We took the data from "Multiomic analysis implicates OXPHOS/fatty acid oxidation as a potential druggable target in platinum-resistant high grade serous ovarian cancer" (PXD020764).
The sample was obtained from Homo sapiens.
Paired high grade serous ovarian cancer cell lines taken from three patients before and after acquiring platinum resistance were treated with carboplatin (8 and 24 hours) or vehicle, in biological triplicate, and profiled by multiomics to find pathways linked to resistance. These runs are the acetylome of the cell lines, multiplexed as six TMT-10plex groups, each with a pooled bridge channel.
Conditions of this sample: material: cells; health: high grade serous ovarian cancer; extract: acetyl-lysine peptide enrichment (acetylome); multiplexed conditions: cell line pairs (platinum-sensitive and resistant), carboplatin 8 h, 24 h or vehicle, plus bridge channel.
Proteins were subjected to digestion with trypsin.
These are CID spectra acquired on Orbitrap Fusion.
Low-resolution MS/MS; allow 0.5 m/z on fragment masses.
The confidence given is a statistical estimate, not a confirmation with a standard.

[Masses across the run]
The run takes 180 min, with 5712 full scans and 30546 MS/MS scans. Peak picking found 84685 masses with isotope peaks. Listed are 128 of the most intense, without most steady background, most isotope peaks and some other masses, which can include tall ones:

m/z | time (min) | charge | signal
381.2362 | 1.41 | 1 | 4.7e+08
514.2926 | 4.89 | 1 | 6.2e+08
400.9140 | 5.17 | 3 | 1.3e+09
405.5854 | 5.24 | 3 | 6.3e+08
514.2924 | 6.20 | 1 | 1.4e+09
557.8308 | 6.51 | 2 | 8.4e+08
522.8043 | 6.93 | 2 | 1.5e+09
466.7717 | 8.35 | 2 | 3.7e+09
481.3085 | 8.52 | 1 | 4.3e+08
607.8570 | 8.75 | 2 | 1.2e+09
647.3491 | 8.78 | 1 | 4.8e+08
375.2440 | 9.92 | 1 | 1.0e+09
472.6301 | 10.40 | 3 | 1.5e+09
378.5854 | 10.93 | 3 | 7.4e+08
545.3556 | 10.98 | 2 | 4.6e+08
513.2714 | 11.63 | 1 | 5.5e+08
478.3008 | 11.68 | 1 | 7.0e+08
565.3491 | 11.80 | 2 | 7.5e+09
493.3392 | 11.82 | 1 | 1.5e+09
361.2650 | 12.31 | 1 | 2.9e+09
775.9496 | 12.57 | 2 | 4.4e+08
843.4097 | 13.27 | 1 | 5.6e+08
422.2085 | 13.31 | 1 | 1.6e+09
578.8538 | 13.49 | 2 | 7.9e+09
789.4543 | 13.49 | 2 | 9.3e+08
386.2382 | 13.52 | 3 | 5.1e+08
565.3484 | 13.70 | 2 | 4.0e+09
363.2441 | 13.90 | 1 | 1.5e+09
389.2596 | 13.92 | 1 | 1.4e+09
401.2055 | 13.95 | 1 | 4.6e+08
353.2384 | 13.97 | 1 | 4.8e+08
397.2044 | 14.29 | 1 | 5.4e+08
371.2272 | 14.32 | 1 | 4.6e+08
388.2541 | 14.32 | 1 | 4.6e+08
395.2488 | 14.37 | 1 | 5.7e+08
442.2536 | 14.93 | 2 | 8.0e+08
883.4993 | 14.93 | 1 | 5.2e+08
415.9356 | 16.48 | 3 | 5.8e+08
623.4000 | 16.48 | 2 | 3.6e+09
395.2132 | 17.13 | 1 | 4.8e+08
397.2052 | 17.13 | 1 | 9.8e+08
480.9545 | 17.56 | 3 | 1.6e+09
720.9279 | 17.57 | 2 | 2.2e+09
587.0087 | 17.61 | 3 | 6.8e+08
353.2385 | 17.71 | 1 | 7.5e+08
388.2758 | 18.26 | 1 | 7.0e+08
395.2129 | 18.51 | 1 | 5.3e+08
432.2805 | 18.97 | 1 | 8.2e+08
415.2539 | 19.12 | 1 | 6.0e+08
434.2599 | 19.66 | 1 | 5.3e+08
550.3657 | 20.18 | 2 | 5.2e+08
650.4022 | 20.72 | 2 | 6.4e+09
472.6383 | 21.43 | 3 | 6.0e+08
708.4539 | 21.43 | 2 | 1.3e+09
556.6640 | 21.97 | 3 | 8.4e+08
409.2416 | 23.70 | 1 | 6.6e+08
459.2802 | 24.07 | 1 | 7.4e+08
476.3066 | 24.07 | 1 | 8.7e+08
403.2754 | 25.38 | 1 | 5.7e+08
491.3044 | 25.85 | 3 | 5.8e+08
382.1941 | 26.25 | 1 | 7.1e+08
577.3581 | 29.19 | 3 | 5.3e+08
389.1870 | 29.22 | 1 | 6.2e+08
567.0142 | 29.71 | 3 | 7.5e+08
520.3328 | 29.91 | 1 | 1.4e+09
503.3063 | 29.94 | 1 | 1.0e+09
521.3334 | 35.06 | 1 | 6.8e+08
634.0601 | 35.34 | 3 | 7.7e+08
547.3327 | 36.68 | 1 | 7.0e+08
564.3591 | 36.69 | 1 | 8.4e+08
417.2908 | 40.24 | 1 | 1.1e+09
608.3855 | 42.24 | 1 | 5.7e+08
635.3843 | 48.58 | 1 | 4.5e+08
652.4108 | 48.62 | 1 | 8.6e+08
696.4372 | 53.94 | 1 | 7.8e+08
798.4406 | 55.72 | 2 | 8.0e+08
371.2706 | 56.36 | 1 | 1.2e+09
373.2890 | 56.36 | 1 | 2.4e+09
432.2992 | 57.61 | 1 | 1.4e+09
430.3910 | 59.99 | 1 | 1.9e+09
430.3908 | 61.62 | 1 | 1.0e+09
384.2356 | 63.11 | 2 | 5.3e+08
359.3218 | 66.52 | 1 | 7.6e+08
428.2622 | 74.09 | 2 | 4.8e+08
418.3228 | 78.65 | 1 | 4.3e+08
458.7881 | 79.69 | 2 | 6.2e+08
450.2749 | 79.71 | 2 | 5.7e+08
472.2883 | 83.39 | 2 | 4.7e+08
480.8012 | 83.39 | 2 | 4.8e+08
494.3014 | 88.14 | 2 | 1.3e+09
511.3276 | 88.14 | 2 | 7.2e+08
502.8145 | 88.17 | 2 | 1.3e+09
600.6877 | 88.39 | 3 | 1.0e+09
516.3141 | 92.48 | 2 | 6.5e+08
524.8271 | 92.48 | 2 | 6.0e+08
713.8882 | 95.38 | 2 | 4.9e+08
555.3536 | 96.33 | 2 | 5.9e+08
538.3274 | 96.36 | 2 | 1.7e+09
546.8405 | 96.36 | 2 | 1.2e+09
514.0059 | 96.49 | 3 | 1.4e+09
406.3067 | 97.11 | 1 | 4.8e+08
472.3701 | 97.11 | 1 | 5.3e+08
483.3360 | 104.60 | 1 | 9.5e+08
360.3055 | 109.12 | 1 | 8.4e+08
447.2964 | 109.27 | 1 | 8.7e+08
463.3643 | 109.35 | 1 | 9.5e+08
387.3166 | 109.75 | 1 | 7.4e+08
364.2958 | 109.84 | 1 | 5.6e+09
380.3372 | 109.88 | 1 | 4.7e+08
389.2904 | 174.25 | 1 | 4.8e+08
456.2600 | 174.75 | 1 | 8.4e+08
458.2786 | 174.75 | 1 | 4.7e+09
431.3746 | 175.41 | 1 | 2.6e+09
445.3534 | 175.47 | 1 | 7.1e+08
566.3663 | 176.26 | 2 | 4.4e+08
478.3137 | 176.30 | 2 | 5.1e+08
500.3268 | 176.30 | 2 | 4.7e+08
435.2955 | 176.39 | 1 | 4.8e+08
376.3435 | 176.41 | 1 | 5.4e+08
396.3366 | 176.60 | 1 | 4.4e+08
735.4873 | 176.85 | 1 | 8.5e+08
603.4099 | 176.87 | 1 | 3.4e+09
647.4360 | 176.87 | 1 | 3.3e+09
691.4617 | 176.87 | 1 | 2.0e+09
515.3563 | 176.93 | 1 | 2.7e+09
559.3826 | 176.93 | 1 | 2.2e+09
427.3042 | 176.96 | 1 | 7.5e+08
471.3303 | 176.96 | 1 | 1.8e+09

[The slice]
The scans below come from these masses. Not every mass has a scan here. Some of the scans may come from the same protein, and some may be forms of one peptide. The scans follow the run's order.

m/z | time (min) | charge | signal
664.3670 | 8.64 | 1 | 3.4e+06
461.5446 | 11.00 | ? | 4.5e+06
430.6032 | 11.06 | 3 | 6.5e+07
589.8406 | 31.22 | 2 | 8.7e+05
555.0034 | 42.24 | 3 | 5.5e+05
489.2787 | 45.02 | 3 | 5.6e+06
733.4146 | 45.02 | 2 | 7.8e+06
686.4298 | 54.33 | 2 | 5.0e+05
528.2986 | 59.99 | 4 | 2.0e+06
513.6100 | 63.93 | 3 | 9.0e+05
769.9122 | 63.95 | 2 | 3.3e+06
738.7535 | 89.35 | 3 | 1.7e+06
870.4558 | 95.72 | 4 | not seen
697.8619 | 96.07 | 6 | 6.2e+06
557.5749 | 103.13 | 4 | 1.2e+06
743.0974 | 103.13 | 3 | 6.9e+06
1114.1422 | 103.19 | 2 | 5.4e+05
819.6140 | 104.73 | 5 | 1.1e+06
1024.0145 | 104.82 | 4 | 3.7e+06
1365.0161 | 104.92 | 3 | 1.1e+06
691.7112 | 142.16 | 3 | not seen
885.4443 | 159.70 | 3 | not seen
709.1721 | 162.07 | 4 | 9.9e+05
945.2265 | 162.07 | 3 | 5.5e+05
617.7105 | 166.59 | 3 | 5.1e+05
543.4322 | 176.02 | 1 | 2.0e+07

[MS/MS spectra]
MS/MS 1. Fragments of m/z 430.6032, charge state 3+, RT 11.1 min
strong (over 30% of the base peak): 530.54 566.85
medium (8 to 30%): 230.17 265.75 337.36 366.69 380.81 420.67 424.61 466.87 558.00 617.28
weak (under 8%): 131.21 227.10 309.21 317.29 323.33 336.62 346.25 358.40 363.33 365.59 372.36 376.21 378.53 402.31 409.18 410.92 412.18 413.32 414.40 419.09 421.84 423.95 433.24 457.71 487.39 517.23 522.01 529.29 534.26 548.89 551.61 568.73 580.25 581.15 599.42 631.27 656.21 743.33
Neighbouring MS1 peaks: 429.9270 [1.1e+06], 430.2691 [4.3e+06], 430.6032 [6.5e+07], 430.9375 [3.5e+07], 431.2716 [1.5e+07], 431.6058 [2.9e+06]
Fragment assignments:
y3+ 530.54
precursor-H2O+++ 424.61
b4++ 337.36
b6-NH3++ or b6-H2O++ 420.67
y3++ 265.75
b5++ 380.81
y4+ 617.28
b5-NH3+ 743.33
y1+ 376.21
b3+ 517.23
b1+ 317.29
y7++ 487.39
a2+ 402.31
b2-H2O+ 412.18
y4++ 309.21
Suggested sequence: (+229.16)-SISRSPGK(+229.16)
How sure: 0.99

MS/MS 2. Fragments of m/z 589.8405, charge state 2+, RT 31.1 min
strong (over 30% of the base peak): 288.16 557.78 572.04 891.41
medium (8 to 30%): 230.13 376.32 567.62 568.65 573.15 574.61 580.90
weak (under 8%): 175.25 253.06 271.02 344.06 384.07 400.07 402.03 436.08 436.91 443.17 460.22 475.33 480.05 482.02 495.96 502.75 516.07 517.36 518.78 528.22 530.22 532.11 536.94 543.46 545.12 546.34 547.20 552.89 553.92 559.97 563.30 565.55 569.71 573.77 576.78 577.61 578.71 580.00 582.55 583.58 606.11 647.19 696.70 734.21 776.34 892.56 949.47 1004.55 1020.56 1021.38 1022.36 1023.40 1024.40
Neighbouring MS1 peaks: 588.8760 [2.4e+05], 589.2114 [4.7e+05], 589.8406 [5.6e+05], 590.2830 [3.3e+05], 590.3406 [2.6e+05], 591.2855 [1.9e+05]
Fragment assignments:
b5+ 891.41
y2+ 288.16
precursor-H2O++ 580.90
b5+ 13C 892.56
b3+ 606.11
b4+ 776.34
b2+ 443.17
b6+ 1004.55
b1+ 344.06
Suggested sequence: (+229.16)-NVYK(+42.01)DLR
How sure: 0.60
Protein: Dynamin-2 (DNM2, P50570), if the peptide is right

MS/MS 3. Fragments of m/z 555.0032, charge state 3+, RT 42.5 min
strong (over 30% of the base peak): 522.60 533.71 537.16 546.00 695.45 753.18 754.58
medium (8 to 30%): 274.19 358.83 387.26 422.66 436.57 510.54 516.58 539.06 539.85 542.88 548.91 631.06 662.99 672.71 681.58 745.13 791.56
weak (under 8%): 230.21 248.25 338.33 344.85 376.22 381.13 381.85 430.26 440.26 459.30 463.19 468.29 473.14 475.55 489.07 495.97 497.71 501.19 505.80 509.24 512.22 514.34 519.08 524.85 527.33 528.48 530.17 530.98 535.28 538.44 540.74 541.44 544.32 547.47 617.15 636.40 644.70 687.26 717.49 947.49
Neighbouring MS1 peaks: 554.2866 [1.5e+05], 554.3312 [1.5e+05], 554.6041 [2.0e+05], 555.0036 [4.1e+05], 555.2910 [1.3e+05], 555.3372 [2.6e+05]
Fragment assignments:
b8++ 695.45
b6++ 546.00
b7++ 631.06
y2+ 274.19
b5++ 510.54
b9++ 745.13
b2++ 358.83
y9++ 539.06
b3++ or y6-H2O++ 387.26
y6+ 791.56
y8+ 947.49
Suggested sequence: (+229.16)-K(+229.16)EGVFAK(+42.01)EVR
How sure: 0.99
Protein: Fatty acid synthase (FASN, P49327)

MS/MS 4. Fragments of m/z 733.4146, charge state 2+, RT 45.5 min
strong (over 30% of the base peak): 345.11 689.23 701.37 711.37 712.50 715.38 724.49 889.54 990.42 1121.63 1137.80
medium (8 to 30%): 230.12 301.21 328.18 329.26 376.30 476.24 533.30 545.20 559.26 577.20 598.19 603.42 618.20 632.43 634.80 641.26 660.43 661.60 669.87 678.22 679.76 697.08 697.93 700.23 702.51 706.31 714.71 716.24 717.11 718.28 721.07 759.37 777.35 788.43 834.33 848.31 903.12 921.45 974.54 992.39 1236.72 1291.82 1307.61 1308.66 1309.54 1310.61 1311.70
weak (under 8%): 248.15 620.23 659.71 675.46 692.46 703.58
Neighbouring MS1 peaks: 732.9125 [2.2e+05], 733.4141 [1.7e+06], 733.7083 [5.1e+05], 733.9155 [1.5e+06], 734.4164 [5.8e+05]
Fragment assignments:
y10+ 1137.80
b9+ 1121.63
precursor-H2O++ 724.49
y2+ 345.11
y6+ 689.23
y8+ 889.54
y9+ 990.42
b5+ 777.35
b1+ 329.26
b2+ 476.24
b4+ 678.22
b3+ 577.20
y7+ 788.43
a1+ 301.21
b5-H2O+ 759.37
b7+ 921.45
b10+ 1291.82
b6+ 834.33
y2-NH3+ 328.18
b8-H2O+ 974.54
y5+ 632.43
b8+ 992.39
b4-H2O+ 660.43
b3-H2O+ 559.26
y4+ 545.20
Suggested sequence: (+229.16)-VFTTVGSAEK(+42.01)R
How sure: 0.99
Protein: Fatty acid synthase (FASN, P49327)

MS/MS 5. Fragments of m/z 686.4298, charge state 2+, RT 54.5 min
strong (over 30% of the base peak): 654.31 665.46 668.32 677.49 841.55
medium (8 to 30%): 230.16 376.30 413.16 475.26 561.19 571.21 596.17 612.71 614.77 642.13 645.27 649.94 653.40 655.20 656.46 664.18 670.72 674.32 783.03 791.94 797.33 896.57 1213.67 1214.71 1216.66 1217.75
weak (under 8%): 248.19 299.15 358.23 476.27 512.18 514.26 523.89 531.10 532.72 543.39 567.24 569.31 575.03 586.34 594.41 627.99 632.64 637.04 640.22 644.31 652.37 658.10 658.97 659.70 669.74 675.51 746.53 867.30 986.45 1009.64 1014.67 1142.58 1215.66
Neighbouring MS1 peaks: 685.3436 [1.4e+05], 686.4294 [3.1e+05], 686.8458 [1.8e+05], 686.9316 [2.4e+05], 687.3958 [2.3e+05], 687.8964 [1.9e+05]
Fragment assignments:
y7-NH3+ 841.55
precursor-H2O++ 677.49
b6+ 896.57
a4+ 656.46
b5+ 797.33
b7+ 1009.64
a2+ 358.23
b3+ 514.26
y9++ 543.39
Suggested sequence: (+229.16)-GVQK(+42.01)LVLTSR
How sure: 0.90
Protein: Fatty acid synthase (FASN, P49327)

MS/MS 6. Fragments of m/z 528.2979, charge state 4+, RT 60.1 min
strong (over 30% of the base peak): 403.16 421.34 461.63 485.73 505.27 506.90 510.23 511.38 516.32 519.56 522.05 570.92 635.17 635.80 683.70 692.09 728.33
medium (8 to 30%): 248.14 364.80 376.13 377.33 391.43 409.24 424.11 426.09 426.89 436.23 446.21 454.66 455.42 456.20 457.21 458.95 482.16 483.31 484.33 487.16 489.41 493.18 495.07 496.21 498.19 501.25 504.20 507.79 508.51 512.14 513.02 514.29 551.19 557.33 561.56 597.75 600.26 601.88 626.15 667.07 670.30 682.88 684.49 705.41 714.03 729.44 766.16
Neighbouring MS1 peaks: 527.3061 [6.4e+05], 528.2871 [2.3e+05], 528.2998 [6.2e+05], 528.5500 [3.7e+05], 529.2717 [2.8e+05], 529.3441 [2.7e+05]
Fragment assignments:
y7++ 570.92
y6++ 505.27
y8++ 635.17
b7++ 485.73
y9++ 692.09
y9+++ 461.63
b5+ 728.33
y1+ 376.13
b3+ 487.16
b8++ 551.19
b4+ 600.26
b9++ 601.88
b5+ 13C 729.44
Suggested sequence: (+229.16)-AADLQLEMTQK(+42.01)PHK(+229.16)
How sure: 0.99
Protein: Branched-chain-amino-acid aminotransferase, mitochondrial (BCAT2, O15382)

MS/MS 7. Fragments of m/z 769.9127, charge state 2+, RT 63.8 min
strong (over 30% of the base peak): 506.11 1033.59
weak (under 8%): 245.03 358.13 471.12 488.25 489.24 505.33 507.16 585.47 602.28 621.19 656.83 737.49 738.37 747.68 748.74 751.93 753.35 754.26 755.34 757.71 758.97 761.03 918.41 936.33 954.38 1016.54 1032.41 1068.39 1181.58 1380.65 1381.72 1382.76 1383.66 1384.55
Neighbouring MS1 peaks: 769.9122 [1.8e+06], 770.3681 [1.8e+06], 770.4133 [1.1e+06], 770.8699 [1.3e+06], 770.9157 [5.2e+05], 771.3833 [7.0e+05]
Fragment assignments:
b6+ 1033.59
y4+ 506.11
precursor-H2O++ 761.03
y4-NH3+ 489.24
y4+ 13C 507.16
b4+ 755.34
b5+ 918.41
b6-NH3+ 1016.54
b1+ 358.13
y4-H2O+ 488.25
y9+ 1181.58
b3+ 585.47
b4-H2O+ 737.49
b2+ 471.12
y8+ 1068.39
Suggested sequence: (+229.16)-QLNK(+42.01)YDPFSR
How sure: 0.99
Protein: CCAAT/enhancer-binding protein zeta (CEBPZ, Q03701)

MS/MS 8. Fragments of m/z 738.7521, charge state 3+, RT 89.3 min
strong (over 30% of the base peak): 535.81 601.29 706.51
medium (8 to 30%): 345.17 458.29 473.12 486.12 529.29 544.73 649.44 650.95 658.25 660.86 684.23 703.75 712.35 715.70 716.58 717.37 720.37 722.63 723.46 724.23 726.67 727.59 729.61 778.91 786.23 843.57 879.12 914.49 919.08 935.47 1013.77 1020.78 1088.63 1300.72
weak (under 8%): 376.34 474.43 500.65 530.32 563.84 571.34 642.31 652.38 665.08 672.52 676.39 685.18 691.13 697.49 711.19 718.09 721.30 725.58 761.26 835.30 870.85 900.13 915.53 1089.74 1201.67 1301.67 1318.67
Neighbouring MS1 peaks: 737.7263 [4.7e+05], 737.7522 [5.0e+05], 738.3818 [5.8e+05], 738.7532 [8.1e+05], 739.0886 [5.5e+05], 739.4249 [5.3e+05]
Fragment assignments:
b10++ 601.29
b9-H2O++ 535.81
b15++ 879.12
b11++ 650.95
b14++ 843.57
b9++ 544.73
y7+ 914.49
b17++ 1020.78
b5-NH3+ 717.37
y3+ 458.29
y5+ 658.25
b16++ 935.47
b13++ 778.91
b9+ 1088.63
y4+ 529.29
y2+ 345.17
y12++ 712.35
b11+ 1300.72
b10+ 1201.67
b4+ 571.34
b11+ 13C 1301.67
y9++ 563.84
y7+ 13C 915.53
b9+ 13C 1089.74
Suggested sequence: (+229.16)-LGGNYGPTVLVQQEALK(+42.01)R
How sure: 0.99
Protein: Branched-chain-amino-acid aminotransferase, mitochondrial (BCAT2, O15382)

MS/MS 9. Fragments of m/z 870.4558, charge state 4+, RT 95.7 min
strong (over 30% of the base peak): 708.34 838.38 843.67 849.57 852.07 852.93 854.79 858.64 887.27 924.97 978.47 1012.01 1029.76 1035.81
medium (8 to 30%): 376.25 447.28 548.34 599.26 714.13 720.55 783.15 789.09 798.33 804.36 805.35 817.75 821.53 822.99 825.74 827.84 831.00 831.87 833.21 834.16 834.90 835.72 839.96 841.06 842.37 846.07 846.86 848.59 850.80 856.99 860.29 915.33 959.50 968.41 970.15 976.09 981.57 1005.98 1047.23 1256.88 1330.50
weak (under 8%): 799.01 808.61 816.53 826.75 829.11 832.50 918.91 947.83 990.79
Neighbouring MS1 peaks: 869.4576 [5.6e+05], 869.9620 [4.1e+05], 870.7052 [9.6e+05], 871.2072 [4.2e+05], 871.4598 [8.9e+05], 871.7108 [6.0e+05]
Fragment assignments: nothing assigned
Suggested sequence: no peptide assigned

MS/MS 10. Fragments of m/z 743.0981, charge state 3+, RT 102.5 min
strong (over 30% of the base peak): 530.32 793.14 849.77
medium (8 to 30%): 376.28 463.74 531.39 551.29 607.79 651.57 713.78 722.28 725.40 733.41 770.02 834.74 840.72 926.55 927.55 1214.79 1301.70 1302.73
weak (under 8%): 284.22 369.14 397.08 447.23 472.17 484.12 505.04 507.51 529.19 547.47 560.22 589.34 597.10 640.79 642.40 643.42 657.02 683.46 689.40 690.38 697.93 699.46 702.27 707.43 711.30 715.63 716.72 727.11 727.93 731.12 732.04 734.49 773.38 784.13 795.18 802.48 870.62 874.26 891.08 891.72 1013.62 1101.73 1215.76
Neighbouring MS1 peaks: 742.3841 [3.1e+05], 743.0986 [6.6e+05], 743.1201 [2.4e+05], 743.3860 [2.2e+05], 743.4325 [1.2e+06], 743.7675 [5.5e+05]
Fragment assignments:
y3+ 530.32
b14++ 849.77
b13++ 793.14
b10++ 651.57
y7+ 926.55
y3+ 13C 531.39
b9++ 607.79
b14-H2O++ 840.72
b9+ 1214.79
y7++ 463.74
y7+ 13C 927.55
b8++ 551.29
y1+ 376.28
b10+ 1301.70
b10+ 13C 1302.73
y4+ 643.42
b10-H2O++ 642.40
y8+ 1013.62
y8++ 507.51
b5+ 773.38
b8+ 1101.73
b3+ 589.34
b4+ 702.27
b9+ 13C 1215.76
Suggested sequence: (+229.16)-DIMLATGK(+42.01)LSPDAIPGK(+229.16)
How sure: 0.99
Protein: Fatty acid synthase (FASN, P49327)

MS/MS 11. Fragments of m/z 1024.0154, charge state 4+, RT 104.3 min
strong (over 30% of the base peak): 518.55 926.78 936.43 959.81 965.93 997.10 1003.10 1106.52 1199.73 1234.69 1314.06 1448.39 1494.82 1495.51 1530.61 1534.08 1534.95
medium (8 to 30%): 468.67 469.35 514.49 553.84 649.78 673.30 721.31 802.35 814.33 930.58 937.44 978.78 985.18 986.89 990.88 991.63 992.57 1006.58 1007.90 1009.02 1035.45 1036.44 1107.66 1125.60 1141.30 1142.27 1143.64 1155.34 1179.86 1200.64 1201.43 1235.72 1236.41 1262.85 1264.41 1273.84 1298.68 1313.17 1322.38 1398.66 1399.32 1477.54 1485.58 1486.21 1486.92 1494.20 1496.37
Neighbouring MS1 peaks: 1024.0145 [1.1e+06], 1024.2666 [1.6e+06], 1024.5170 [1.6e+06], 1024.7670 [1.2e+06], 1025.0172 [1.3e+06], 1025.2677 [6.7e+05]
Fragment assignments:
y19++ 997.10
y22++ or y11+ 1199.73
b9+ 1106.52
b7+ 936.43
b27++ 1534.08
b9+ 13C 1107.66
y9++ 514.49
b24++ 1398.66
y27++ 1494.20
b8+ 1035.45
b22++ 1262.85
y8+ 930.58
b19++ 1155.34
b4+ 721.31
y6+ 673.30
b7+ 13C 937.44
b23++ 1313.17
y12+ 1298.68
b8+ 13C 1036.44
y23++ 1264.41
y10-NH3+ 1125.60
y12++ 649.78
y7+ 802.35
Suggested sequence: (+229.16)-SLYQSAGVAPESFEYIEAHGTGTK(+42.01)VGDPQELNGITR
How sure: 0.99
Protein: Fatty acid synthase (FASN, P49327)

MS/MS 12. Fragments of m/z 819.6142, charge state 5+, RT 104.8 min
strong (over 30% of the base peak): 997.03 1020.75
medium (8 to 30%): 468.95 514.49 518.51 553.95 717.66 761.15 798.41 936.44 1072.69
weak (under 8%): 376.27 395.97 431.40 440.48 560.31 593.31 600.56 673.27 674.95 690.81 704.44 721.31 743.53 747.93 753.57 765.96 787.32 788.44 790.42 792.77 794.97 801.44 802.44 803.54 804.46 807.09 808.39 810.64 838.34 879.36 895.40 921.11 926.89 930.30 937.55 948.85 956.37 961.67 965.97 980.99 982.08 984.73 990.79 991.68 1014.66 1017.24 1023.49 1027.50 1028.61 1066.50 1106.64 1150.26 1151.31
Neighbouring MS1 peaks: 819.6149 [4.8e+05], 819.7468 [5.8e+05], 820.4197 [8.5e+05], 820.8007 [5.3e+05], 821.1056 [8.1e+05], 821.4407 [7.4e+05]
Fragment assignments:
y19++ 997.03
y30+++ 1072.69
b8++ 518.51
b9++ 553.95
y9++ 514.49
b7++ 468.95
b7+ 936.44
b7+ 13C 937.55
b5-H2O+ 790.42
b4+ 721.31
y7+ 802.44
y18++ 961.67
y9+ 1027.50
b3+ 593.31
b5+ 808.39
b9+ 1106.64
y9+ 13C 1028.61
y5+ 560.31
y6+ 673.27
b6+ 879.36
Suggested sequence: (+229.16)-SLYQSAGVAPESFEYIEAHGTGTK(+42.01)VGDPQELNGITR picked at isotope +1
How sure: 0.90
Protein: Fatty acid synthase (FASN, P49327)

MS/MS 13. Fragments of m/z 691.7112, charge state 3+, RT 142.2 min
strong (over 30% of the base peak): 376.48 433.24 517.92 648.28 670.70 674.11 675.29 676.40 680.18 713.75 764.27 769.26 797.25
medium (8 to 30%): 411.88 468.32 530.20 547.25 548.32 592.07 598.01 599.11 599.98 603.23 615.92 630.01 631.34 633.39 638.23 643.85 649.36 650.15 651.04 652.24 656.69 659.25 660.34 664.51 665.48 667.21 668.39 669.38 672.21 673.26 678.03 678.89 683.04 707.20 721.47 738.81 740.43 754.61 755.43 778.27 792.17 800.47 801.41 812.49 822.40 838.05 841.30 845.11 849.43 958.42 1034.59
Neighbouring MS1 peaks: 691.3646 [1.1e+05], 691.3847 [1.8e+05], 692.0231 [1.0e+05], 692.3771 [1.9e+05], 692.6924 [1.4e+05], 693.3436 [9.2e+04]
Fragment assignments:
b8++ 517.92
b12++ 764.27
y2+ 433.24
y4+ 648.28
b11++ 713.75
b7++ 468.32
y3+ 547.25
b14++ or y13-H2O++ 849.43
y4-NH3+ 631.34
y4+ 13C 649.36
b10++ 656.69
y3-NH3+ 530.20
b6+ 822.40
Suggested sequence: (+229.16)-GAM(+15.99)GIM(+15.99)LVYDITNGK(+229.16)
How sure: 0.90
Protein: Ras-related protein Rab-10 (RAB10, P61026)

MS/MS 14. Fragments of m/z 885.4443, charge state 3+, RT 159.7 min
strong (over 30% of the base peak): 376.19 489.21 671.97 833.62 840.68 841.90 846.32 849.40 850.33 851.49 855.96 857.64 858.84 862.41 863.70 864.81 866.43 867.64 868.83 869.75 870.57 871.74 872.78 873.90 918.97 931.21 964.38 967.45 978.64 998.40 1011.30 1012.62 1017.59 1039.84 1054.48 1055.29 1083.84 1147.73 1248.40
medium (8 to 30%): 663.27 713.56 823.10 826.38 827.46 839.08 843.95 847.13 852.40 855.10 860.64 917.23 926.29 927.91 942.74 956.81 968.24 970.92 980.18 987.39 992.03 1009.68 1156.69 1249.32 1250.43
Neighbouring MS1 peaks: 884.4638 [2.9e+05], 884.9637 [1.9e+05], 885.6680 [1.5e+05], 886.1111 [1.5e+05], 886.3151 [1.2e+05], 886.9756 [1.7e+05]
Fragment assignments:
b16++ 1011.30
y8+ 964.38
b13++ 846.32
b15++ 967.45
b17++ 1054.48
b19++ 1147.73
b10++ or a4+ 663.27
Suggested sequence: (+229.16)-NVTFHGVLLDAFFNESSADWR
How sure: 0.90
Protein: Fatty acid synthase (FASN, P49327)

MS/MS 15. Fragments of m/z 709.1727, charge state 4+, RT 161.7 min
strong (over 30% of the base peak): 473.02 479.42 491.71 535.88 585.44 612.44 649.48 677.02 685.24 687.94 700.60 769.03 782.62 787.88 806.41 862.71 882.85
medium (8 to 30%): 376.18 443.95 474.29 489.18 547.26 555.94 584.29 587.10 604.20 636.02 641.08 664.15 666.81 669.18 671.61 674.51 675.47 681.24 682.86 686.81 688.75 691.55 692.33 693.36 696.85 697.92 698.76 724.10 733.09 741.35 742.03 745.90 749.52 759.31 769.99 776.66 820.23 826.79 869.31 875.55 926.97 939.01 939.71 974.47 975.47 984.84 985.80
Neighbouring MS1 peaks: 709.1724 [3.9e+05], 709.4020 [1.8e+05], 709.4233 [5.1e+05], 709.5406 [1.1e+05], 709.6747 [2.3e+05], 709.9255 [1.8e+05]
Fragment assignments:
y10++ 685.24
b14++ 882.85
y12++ 806.41
y13++ 862.71
y6++ 479.42
y9++ 649.48
y7++ 535.88
b10++ 677.02
b12++ 769.03
y8++ 585.44
y1+ 376.18
y11++ or y4-NH3+ 741.35
b3+ 584.29
b15++ 939.01
Suggested sequence: (+229.16)-LQLNGNLQLELAQVLAQERPK(+229.16)
How sure: 0.99
Protein: Fatty acid synthase (FASN, P49327)

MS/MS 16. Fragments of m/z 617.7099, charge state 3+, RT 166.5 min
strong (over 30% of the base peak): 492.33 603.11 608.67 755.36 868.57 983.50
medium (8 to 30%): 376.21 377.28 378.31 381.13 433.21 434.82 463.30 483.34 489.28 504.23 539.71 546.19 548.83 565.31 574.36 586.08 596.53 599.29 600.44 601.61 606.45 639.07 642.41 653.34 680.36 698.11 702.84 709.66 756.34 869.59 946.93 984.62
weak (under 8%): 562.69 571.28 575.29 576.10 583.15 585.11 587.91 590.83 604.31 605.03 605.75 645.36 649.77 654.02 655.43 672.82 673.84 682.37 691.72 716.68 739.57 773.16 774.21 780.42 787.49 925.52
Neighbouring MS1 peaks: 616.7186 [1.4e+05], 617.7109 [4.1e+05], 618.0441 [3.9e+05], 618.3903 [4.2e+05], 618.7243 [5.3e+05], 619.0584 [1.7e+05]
Fragment assignments:
y8++ 492.33
b6+ 868.57
y5+ 603.11
y8+ 983.50
b5+ or y6-H2O+ 755.36
y7-H2O++ or b6++ 434.82
b4+ 642.41
y10-H2O++ 596.53
b10++ 653.34
y9++ 548.83
b6+ 13C 869.59
y3+ 433.21
y8+ 13C 984.62
b7++ or y8-H2O++ 483.34
y4+ 546.19
b3+ 571.28
Suggested sequence: (+229.16)-VLEALLPLK(+42.01)GLEER
How sure: 0.99
Protein: Fatty acid synthase (FASN, P49327)

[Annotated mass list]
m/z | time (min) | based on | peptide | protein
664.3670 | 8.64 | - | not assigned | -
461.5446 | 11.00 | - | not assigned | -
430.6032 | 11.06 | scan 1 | (+229.16)-SISRSPGK(+229.16) | -
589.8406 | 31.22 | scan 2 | (+229.16)-NVYK(+42.01)DLR (uncertain) | DNM2, if the peptide is right
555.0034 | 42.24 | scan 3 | (+229.16)-K(+229.16)EGVFAK(+42.01)EVR | FASN
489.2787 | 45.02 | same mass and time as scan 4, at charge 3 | (+229.16)-VFTTVGSAEK(+42.01)R | FASN
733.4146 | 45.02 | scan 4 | (+229.16)-VFTTVGSAEK(+42.01)R | FASN
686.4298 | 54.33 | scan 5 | (+229.16)-GVQK(+42.01)LVLTSR | FASN
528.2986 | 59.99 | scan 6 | (+229.16)-AADLQLEMTQK(+42.01)PHK(+229.16) | BCAT2
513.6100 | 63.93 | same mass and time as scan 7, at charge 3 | (+229.16)-QLNK(+42.01)YDPFSR | CEBPZ
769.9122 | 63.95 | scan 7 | (+229.16)-QLNK(+42.01)YDPFSR | CEBPZ
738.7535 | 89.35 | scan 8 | (+229.16)-LGGNYGPTVLVQQEALK(+42.01)R | BCAT2
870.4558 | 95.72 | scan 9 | not assigned | -
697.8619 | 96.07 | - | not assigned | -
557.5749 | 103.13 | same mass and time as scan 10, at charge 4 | (+229.16)-DIMLATGK(+42.01)LSPDAIPGK(+229.16) | FASN
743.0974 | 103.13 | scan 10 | (+229.16)-DIMLATGK(+42.01)LSPDAIPGK(+229.16) | FASN
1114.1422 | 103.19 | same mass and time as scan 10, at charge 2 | (+229.16)-DIMLATGK(+42.01)LSPDAIPGK(+229.16) | FASN
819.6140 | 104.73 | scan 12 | (+229.16)-SLYQSAGVAPESFEYIEAHGTGTK(+42.01)VGDPQELNGITR picked at isotope +1 | FASN
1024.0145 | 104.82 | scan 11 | (+229.16)-SLYQSAGVAPESFEYIEAHGTGTK(+42.01)VGDPQELNGITR | FASN
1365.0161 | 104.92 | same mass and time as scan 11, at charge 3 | (+229.16)-SLYQSAGVAPESFEYIEAHGTGTK(+42.01)VGDPQELNGITR | FASN
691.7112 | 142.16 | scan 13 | (+229.16)-GAM(+15.99)GIM(+15.99)LVYDITNGK(+229.16) | RAB10
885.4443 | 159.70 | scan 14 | (+229.16)-NVTFHGVLLDAFFNESSADWR | FASN
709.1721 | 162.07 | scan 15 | (+229.16)-LQLNGNLQLELAQVLAQERPK(+229.16) | FASN
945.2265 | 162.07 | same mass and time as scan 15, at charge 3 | (+229.16)-LQLNGNLQLELAQVLAQERPK(+229.16) | FASN
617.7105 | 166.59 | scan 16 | (+229.16)-VLEALLPLK(+42.01)GLEER | FASN
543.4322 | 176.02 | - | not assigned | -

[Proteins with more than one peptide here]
- Scans 3, 4, 5, 10, 11, 12, 14, 15 and 16: 8 peptides of Fatty acid synthase (FASN, P49327). These scans cover residues 275-310, 667-676, 1188-1208, 1575-1591, 1695-1705, 1788-1808, 1908-1917 and 2383-2396 of its 2511 residues.
- Scans 6 and 8: 2 peptides of Branched-chain-amino-acid aminotransferase, mitochondrial (BCAT2, O15382). These scans cover residues 34-47 and 230-247 of its 392 residues.